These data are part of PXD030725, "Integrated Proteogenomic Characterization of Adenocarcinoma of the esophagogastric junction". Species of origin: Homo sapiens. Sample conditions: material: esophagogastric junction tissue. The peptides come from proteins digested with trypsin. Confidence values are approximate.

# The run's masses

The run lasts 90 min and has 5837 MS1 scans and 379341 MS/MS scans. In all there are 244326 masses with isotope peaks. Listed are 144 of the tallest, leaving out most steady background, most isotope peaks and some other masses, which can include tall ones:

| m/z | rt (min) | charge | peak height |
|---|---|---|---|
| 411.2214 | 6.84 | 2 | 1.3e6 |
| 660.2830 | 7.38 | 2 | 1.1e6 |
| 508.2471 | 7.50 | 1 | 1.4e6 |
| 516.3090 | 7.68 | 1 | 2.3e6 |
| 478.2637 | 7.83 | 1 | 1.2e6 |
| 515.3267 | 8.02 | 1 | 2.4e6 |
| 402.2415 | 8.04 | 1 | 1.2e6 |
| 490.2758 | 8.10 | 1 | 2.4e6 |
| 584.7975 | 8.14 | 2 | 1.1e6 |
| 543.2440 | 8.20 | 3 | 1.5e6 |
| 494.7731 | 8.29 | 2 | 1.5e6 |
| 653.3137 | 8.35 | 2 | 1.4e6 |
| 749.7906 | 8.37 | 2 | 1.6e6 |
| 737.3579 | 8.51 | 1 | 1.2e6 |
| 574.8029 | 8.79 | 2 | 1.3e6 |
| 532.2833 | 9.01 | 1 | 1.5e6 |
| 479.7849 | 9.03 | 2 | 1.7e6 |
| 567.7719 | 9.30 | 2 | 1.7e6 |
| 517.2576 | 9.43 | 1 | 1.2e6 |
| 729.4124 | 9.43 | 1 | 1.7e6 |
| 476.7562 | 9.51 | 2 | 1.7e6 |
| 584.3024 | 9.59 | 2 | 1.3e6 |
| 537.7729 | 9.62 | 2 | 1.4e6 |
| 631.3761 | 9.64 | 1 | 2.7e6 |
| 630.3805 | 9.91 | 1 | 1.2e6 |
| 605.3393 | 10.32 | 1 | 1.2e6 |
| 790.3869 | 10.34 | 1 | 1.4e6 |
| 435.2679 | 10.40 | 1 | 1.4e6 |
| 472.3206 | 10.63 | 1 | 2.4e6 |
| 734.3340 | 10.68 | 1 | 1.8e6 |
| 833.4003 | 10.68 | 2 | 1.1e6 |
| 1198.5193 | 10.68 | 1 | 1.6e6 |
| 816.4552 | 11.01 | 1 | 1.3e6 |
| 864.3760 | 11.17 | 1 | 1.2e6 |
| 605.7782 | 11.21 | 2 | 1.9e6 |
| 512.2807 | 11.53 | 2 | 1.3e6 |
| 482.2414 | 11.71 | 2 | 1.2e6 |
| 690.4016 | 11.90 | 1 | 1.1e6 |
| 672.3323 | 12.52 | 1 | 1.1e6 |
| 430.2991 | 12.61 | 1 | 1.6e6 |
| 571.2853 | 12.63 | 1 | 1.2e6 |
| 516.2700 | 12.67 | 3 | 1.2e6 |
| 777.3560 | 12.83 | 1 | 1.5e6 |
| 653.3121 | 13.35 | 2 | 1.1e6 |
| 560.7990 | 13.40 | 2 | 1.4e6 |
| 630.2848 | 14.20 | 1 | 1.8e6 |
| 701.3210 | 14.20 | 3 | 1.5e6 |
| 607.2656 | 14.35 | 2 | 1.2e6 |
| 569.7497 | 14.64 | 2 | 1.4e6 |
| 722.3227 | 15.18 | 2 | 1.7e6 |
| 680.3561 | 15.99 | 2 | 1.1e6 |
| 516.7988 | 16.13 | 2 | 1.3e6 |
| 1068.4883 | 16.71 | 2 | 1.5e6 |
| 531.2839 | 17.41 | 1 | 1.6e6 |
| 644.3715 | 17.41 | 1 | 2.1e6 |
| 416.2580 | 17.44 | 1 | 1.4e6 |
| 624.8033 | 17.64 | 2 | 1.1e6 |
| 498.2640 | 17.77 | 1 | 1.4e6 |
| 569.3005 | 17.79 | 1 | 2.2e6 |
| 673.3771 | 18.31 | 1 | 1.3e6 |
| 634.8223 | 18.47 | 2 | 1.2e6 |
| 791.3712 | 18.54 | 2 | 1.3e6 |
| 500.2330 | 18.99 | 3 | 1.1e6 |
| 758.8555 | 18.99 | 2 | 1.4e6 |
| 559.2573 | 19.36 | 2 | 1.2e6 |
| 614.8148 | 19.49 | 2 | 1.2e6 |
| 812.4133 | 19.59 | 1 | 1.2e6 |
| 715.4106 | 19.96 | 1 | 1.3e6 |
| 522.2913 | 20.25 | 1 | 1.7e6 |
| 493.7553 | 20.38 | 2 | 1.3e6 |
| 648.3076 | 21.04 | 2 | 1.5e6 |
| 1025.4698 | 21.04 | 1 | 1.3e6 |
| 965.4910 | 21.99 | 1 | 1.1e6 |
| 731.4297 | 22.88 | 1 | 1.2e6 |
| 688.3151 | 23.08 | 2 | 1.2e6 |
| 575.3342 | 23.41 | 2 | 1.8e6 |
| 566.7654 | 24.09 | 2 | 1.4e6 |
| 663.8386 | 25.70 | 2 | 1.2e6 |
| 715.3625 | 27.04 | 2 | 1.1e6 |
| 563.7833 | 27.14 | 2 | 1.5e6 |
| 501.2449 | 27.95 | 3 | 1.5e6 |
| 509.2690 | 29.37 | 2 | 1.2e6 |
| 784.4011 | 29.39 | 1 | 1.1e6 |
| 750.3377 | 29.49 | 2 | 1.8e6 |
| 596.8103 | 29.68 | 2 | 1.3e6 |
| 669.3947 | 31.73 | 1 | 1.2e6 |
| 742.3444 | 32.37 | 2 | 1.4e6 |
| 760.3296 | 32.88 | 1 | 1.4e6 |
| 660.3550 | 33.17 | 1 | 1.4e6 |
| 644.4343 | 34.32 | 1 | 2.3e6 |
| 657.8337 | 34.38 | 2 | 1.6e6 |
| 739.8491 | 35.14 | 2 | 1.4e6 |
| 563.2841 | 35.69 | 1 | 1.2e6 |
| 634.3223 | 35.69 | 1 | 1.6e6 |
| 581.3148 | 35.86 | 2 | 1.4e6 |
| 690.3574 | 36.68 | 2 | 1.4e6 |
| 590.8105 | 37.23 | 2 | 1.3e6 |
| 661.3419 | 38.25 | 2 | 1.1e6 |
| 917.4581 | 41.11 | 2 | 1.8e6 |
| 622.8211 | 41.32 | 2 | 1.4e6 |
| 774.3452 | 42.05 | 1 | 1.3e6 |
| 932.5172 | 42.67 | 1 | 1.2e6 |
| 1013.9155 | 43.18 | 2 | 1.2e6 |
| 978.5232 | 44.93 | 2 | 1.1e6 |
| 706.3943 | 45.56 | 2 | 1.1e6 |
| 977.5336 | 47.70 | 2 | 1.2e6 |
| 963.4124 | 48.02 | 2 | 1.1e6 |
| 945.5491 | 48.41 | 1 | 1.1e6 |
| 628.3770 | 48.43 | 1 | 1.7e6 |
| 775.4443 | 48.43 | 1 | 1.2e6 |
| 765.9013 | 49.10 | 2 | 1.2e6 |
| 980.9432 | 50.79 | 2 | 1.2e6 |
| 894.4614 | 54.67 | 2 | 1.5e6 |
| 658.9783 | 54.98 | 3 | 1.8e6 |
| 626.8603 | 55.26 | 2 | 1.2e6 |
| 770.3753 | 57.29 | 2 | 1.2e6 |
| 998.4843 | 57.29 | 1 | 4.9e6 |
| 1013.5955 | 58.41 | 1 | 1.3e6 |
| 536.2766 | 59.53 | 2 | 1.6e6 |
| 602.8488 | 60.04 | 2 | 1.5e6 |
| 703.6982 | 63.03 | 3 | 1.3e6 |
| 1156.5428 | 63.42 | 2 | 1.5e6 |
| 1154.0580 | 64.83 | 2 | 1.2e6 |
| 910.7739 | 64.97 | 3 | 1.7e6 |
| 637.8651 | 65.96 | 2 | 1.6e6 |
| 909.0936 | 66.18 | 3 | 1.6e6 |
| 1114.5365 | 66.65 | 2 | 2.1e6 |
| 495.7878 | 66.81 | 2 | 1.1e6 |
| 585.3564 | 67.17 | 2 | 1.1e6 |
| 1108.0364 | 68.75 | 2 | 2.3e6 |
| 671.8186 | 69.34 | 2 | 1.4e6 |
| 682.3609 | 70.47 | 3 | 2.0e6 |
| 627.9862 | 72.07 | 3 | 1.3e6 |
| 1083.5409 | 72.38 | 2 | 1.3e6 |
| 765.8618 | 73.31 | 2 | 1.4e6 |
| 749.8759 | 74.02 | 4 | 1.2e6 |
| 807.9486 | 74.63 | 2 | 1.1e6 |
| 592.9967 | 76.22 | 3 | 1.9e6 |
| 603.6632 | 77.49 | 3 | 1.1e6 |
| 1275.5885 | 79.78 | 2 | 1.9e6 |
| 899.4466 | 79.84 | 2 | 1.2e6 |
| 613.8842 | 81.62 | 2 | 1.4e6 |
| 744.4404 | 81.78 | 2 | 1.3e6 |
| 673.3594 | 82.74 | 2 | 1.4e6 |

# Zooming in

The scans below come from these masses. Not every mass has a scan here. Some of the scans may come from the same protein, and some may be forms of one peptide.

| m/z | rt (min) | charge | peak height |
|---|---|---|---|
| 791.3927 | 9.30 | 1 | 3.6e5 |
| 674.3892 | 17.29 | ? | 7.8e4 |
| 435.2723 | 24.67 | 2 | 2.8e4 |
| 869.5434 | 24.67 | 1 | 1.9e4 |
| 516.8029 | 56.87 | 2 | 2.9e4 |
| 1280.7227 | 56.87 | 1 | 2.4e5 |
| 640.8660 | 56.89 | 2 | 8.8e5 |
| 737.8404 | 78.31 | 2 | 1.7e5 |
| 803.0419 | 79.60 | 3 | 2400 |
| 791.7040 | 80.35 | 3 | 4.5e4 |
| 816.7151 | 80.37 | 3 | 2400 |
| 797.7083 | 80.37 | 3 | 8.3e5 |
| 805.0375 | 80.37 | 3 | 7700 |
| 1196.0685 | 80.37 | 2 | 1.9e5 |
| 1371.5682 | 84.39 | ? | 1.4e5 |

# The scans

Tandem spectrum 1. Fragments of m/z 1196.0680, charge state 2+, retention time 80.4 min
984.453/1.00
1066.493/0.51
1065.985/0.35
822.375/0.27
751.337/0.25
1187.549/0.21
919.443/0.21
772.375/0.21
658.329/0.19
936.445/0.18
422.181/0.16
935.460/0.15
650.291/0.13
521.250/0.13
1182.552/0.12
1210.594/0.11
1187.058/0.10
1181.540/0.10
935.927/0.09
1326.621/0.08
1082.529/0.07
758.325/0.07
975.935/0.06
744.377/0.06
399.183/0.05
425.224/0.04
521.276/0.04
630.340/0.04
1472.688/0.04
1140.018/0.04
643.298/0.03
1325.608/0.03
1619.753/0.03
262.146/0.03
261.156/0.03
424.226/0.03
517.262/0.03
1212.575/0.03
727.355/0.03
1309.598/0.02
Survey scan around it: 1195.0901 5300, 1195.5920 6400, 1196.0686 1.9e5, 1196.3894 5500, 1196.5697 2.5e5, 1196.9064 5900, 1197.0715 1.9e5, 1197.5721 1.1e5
Possible sequences:
1. IFYPHNFFDQFLATEVC(cam)SR (confidence 99%)
From: Gastric triacylglycerol lipase (LIPF, P07098)
Explained peaks:
261.156  b2
422.181  y3
424.226  b3
521.250  y4
521.276  b4
630.340  a5
643.298  int PHNFF
650.291  y5
658.329  b5
744.377  a6
751.337  y6
758.325  int PHNFFD
772.375  b6
822.375  y7
919.443  b7
935.460  y8
975.935  y16-17(2+)
984.453  y16(2+)
1065.985  y17(2+)
1066.493  y17(2+)+i
1082.529  y9
1181.540  b9
1182.552  b9+i
1187.058  p-18(2+)
1187.549  p-17(2+)
1210.594  y10
1309.598  b10
1325.608  y11
1472.688  y12
1619.753  y13

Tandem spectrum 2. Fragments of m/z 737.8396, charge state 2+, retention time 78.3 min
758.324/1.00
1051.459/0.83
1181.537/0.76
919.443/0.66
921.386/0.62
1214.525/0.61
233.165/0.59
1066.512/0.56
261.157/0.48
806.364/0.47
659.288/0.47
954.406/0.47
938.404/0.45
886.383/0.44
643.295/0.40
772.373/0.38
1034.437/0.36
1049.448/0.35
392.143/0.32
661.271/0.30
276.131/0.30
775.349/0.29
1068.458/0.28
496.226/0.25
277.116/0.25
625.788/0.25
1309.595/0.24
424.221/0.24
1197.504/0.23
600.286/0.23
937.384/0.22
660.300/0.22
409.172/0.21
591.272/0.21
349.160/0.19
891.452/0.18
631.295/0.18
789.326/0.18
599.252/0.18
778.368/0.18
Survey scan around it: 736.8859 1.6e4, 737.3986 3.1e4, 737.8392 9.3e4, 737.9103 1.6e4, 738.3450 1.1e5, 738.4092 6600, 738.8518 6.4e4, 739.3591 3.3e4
Against scan 1, this peptide measures about 916.46 Da lighter. Recurring here: that scan's b2, b3, b6, b7, b9 and b10.
Possible sequences:
1. IFYPHNFFDQF (confidence 99%)
From: Gastric triacylglycerol lipase (LIPF, P07098)
Explained peaks:
233.165  a2
261.157  b2
276.131  y2-18
277.116  y2-17
349.160  int PHN
392.143  y3-17
409.172  y3
424.221  b3
496.226  int PHNF
591.272  b9(2+)
599.252  y9-17(2+)
643.295  int PHNFF
758.324  int PHNFFD
772.373  b6
891.452  a7
919.443  b7
937.384  y7-17
954.406  y7
1034.437  y8-17
1051.459  y8
1066.512  b8
1181.537  b9
1197.504  y9-17
1214.525  y9
1309.595  b10

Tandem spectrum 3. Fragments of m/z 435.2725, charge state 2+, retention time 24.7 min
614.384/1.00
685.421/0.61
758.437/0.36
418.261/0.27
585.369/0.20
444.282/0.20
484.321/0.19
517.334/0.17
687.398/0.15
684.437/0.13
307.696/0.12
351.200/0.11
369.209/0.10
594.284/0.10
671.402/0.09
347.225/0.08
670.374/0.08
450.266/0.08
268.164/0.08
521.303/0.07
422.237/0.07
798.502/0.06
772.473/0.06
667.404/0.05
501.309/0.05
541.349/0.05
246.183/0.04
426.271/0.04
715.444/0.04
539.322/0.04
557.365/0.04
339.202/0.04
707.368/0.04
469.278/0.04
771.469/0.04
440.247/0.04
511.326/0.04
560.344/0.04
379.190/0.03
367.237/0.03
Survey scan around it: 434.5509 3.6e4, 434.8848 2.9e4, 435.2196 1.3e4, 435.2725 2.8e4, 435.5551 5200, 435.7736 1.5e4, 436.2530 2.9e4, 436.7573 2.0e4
Possible sequences:
1. ALAPVATVK (confidence 99%)
From: Gastric triacylglycerol lipase (LIPF, P07098)
Explained peaks:
246.183  y2
268.164  int APV
307.696  y6(2+)
339.202  int APVA
347.225  y3
369.209  int PVAT
418.261  y4
426.271  p-18(2+)
517.334  y5
614.384  y6
667.404  y7-18
685.421  y7
798.502  y8

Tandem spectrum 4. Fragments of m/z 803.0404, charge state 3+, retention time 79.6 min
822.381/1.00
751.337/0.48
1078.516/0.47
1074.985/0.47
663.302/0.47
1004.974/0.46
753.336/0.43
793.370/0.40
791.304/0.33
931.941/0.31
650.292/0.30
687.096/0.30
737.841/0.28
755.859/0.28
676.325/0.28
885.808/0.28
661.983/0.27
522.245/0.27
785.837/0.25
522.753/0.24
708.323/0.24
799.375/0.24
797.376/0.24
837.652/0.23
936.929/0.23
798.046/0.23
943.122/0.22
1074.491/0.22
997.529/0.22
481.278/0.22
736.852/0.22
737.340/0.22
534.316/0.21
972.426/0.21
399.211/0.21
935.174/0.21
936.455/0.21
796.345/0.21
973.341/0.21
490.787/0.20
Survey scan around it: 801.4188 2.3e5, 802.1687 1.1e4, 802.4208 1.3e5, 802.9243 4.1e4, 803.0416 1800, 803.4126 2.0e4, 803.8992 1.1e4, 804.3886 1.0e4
Possible sequences: no peptide assigned

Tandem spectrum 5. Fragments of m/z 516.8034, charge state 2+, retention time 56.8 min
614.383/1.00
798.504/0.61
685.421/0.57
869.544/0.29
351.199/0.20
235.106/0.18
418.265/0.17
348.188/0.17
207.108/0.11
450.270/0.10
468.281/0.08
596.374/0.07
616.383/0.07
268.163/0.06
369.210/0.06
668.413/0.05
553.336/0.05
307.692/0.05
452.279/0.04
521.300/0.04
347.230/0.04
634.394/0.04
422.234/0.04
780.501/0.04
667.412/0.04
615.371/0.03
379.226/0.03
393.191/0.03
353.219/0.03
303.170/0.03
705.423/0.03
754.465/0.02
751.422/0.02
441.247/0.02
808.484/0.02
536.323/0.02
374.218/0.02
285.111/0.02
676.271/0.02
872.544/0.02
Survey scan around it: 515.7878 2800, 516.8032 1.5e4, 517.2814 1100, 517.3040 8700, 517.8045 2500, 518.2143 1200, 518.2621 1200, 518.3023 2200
Compared with scan 3, this peptide measures about 163.06 Da heavier. Shared peaks include that scan's y3, y4, y6, y6(2+), y7 and y8.
Possible sequences:
1. YALAPVATVK (confidence 99%)
From: Gastric triacylglycerol lipase (LIPF, P07098)
Explained peaks:
207.108  a2
235.106  b2
268.163  int APV
307.692  y6(2+)
347.230  y3
348.188  b3
353.219  int ALAP
369.210  int PVAT
418.265  y4
468.281  int PVATV
596.374  y6-18
614.383  y6
667.412  y7-18
685.421  y7
780.501  y8-18
798.504  y8
869.544  y9

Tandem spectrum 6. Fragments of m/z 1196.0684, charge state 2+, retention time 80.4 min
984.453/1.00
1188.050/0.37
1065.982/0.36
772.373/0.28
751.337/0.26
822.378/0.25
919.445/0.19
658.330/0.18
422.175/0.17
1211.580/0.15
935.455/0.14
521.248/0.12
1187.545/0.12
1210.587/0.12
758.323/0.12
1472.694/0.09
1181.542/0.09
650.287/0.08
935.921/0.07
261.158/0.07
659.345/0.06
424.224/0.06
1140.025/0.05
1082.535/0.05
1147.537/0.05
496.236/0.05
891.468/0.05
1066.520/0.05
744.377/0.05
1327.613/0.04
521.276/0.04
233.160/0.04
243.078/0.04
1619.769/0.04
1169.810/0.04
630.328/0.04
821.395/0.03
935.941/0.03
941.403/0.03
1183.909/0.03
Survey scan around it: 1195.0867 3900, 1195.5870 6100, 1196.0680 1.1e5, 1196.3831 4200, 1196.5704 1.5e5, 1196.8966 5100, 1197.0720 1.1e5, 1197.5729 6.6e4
Same precursor as scan 1 and at about the same time. Shared peaks include that scan's y7, y8, y9, y10, y12, y13, y16(2+) and y17(2+).
Possible sequences:
1. IFYPHNFFDQFLATEVC(cam)SR (confidence 99%)
From: Gastric triacylglycerol lipase (LIPF, P07098)
Explained peaks:
261.158  b2
422.175  y3
424.224  b3
521.248  y4
521.276  b4
650.287  y5
658.330  b5
744.377  a6
751.337  y6
758.323  int PHNFFD
772.373  b6
822.378  y7
919.445  b7
935.455  y8
935.921  y15(2+)
935.941  b15(2+)
984.453  y16(2+)
1065.982  y17(2+)
1066.520  b8
1082.535  y9
1181.542  b9
1187.545  p-17(2+)
1210.587  y10
1211.580  y10+i
1472.694  y12
1619.769  y13

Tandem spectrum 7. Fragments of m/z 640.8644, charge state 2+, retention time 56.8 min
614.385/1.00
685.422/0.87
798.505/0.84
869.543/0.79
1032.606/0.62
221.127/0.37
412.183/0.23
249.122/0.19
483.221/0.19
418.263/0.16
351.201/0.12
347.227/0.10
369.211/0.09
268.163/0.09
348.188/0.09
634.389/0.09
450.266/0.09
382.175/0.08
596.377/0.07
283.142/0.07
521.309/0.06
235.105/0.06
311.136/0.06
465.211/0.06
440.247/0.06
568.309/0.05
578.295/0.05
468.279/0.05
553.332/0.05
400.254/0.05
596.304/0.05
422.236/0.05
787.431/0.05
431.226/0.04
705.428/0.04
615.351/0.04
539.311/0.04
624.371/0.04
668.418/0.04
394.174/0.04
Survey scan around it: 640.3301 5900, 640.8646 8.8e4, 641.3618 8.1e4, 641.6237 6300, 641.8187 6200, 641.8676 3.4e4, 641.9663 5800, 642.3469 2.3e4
Compared with scan 5, the neutral mass is about 248.12 Da heavier. The two peak together, so the shorter may have broken off the longer in the ion source. Recurring here: that scan's y3, y4, y6, y7, y8 and y9. Moved by the same mass: scan 5's b2 to 483.221 (b4 here), b3 to 596.304 (b5 here).
Possible sequences:
1. TFYALAPVATVK (confidence 99%)
From: Gastric triacylglycerol lipase (LIPF, P07098)
Explained peaks:
221.127  a2
235.105  int YA
249.122  b2
268.163  int APV
283.142  int FY-28
311.136  int FY
347.227  y3
348.188  int YAL
369.211  int PVAT
382.175  int FYA
394.174  b3-18
400.254  y4-18
412.183  b3
418.263  y4
465.211  b4-18
468.279  int PVATV
483.221  b4
568.309  a5
578.295  b5-18
596.304  b5
596.377  y6-18
614.385  y6
685.422  y7
798.505  y8
869.543  y9
1032.606  y10

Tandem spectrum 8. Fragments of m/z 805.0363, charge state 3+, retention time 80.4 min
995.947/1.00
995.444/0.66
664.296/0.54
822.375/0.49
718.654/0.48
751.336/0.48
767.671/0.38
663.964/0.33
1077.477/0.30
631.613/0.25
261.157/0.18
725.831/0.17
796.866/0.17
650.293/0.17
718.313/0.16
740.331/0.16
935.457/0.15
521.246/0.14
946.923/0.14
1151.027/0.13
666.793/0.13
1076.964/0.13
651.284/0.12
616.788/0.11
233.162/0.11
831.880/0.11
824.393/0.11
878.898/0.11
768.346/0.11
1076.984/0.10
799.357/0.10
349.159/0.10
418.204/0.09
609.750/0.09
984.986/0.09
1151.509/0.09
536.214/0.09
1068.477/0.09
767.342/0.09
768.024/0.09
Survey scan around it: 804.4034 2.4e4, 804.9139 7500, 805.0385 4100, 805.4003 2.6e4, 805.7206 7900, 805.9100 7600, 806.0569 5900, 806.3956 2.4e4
Possible sequences:
1. IFYPHNFFDQFLATEVC(cam)SR and a sodium ion in place of a proton (+21.982 Da), position not fixed by the fragments (confidence 40%)
2. other (confidence 60%)
From: Gastric triacylglycerol lipase (LIPF, P07098), if the peptide is right
Explained peaks:
233.162  a2
261.157  b2
349.159  int PHN
521.246  y4
650.293  y5
663.964  y16(3+)
664.296  y16(3+)+i
751.336  y6
767.342  y18(3+)
799.357  p-17(3+)
822.375  y7
831.880  b13(2+)
935.457  y8
946.923  b15(2+)
995.444  y16(2+)
995.947  y16(2+)+i
1068.477  y17-17(2+)
1076.984  y17(2+)

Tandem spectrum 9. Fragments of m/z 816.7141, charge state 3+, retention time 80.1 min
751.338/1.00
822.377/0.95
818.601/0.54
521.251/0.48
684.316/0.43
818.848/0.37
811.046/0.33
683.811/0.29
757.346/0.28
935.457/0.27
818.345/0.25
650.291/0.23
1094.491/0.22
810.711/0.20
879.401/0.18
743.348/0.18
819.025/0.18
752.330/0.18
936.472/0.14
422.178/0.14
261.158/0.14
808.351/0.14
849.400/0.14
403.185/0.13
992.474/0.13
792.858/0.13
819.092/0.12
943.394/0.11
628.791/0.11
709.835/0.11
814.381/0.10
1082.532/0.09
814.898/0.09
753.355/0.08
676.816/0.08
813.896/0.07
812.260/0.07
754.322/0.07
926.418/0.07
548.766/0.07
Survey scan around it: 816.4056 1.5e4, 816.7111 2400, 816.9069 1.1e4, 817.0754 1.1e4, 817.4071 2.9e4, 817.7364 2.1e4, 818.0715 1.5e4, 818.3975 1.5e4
Possible sequences:
1. IFYPH(cam)NFFDQFLATEVC(cam)SR (confidence 30%)
2. other (confidence 70%)
From: Gastric triacylglycerol lipase (LIPF, P07098), if the peptide is right
Explained peaks:
261.158  b2
403.185  y7-17(2+)
422.178  y3
521.251  y4
650.291  y5
683.811  b10(2+)
684.316  b10(2+)+i
751.338  y6
757.346  b11(2+)
810.711  p-18(3+)
811.046  p-17(3+)
813.896  b12(2+)
822.377  y7
849.400  b13(2+)
935.457  y8
1082.532  y9
1094.491  y17(2+)

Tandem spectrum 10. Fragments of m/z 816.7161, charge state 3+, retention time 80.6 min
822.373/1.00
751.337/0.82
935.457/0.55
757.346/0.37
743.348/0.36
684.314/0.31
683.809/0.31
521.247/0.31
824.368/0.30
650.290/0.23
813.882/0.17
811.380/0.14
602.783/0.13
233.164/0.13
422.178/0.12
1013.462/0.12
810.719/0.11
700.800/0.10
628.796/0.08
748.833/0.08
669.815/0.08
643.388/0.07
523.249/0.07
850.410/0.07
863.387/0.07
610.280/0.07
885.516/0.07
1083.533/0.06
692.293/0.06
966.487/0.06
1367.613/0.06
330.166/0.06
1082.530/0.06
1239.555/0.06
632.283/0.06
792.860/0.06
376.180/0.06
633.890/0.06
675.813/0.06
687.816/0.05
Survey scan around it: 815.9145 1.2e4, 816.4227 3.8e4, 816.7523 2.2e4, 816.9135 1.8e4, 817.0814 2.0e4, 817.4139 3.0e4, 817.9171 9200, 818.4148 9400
Possible sequences:
1. (cam)-IFYPHNFFDQFLATEVC(cam)SR (confidence 25%)
2. IFYPH(cam)NFFDQFLATEVC(cam)SR (confidence 15%)
3. other (confidence 60%)
Localization is not certain.
From: Gastric triacylglycerol lipase (LIPF, P07098), if the peptide is right
Explained peaks (best match):
330.166  int TEV
422.178  y3
521.247  y4
632.283  y5-18
650.290  y5
683.809  b10(2+)
684.314  b10(2+)+i
748.833  b11-17(2+)
751.337  y6
757.346  b11(2+)
810.719  p-18(3+)
811.380  b6-18
813.882  b12(2+)
822.373  y7
935.457  y8
1082.530  y9
1083.533  y9+i

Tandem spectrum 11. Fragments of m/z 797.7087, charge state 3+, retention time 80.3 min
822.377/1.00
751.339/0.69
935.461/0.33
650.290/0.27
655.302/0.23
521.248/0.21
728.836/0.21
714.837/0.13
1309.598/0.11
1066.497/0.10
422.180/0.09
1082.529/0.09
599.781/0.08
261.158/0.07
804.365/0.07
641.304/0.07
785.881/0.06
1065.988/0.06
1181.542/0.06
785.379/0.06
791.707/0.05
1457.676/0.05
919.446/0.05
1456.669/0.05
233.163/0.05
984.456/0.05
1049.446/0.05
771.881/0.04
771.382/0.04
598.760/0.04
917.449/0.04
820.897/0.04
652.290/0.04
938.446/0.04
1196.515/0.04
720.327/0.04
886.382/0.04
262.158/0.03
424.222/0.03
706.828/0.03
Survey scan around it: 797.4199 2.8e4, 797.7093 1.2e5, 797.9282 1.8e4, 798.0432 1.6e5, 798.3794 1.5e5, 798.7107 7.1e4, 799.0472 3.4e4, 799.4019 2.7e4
The same neutral mass as scan 1, at another charge and at about the same time. The peaks in common include that scan's y4, y5, y6, y7, y8, y9, y16(2+) and y17(2+).
Possible sequences:
1. IFYPHNFFDQFLATEVC(cam)SR (confidence 99%)
From: Gastric triacylglycerol lipase (LIPF, P07098)
Explained peaks:
233.163  a2
261.158  b2
422.180  y3
424.222  b3
521.248  y4
650.290  y5
655.302  b10(2+)
720.327  b11-17(2+)
728.836  b11(2+)
751.339  y6
785.379  b12(2+)
785.881  b12(2+)+i
791.707  p-18(3+)
804.365  y7-18
820.897  b13(2+)
822.377  y7
917.449  y8-18
919.446  b7
935.461  y8
984.456  y16(2+)
1065.988  y17(2+)
1066.497  y17(2+)+i
1082.529  y9
1181.542  b9
1309.598  b10
1456.669  b11
1457.676  b11+i

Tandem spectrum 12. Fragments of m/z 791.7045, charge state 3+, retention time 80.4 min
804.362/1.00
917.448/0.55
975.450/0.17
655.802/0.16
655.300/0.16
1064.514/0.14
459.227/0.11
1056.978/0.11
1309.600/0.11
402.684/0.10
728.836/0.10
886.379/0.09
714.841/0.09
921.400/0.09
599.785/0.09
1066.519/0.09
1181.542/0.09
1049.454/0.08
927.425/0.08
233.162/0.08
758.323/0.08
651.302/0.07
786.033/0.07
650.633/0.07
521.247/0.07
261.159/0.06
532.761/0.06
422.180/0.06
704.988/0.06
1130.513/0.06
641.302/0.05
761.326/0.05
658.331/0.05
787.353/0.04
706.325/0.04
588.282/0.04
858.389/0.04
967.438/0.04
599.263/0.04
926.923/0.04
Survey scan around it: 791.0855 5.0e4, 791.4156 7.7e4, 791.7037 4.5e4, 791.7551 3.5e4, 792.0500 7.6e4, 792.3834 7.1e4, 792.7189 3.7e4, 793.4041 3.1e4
Compared with scan 11, this peptide measures about 18.01 Da lighter. Recurring here: that scan's b2, b9, b10, b10(2+), b11(2+), y3 and y4. Moved by the same mass, divided by the ion's charge: that scan's y7 to 804.362, y8 to 917.448, y9 to 1064.514, y16(2+) to 975.450, y17(2+) to 1056.978.
Possible sequences:
1. IFYPHNFFDQFLAT(-h2o)EVC(cam)SR (confidence 60%)
2. IFYPHNFFDQFLATE(-h2o)VC(cam)SR (confidence 25%)
Localization is not certain.
From: Gastric triacylglycerol lipase (LIPF, P07098)
Explained peaks (best match):
233.162  a2
261.159  b2
402.684  y7(2+)
422.180  y3
459.227  y8(2+)
521.247  y4
532.761  y9(2+)
588.282  y10-17(2+)
650.633  y16(3+)
655.300  b10(2+)
655.802  b10(2+)+i
658.331  b5
704.988  y17(3+)
728.836  b11(2+)
758.323  int PHNFFD
786.033  p-17(3+)
804.362  y7
858.389  y14(2+)
917.448  y8
975.450  y16(2+)
1056.978  y17(2+)
1064.514  y9
1066.519  b8
1130.513  y18(2+)
1181.542  b9
1309.600  b10

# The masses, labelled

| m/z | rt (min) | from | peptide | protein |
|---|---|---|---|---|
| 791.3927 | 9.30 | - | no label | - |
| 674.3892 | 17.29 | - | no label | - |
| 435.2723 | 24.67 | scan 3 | ALAPVATVK | LIPF |
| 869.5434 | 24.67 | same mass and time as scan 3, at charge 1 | ALAPVATVK | LIPF |
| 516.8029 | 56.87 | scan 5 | YALAPVATVK | LIPF |
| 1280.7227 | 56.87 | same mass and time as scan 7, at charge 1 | TFYALAPVATVK | LIPF |
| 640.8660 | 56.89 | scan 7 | TFYALAPVATVK | LIPF |
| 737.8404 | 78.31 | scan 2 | IFYPHNFFDQF | LIPF |
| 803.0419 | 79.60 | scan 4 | no label | - |
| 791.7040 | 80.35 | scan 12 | IFYPHNFFDQFLAT(-h2o)EVC(cam)SR (site uncertain) | LIPF |
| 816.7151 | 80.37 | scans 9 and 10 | IFYPH(cam)NFFDQFLATEVC(cam)SR (only a guess) | LIPF, if the peptide is right |
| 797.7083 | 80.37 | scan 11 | IFYPHNFFDQFLATEVC(cam)SR | LIPF |
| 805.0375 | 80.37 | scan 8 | IFYPHNFFDQFLATEVC(cam)SR, carrying a sodium ion in place of a proton (+21.982 Da) at an undetermined site (only a guess) | LIPF, if the peptide is right |
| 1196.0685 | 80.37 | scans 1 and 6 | IFYPHNFFDQFLATEVC(cam)SR | LIPF |
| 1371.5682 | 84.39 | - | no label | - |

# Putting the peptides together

- Scans 1, 2, 3, 5, 6, 7, 11 and 12: 5 peptides of Gastric triacylglycerol lipase (LIPF, P07098). These scans cover residues 194-205 and 230-248 of its 398 residues. Scans 8, 9 and 10 may belong here too.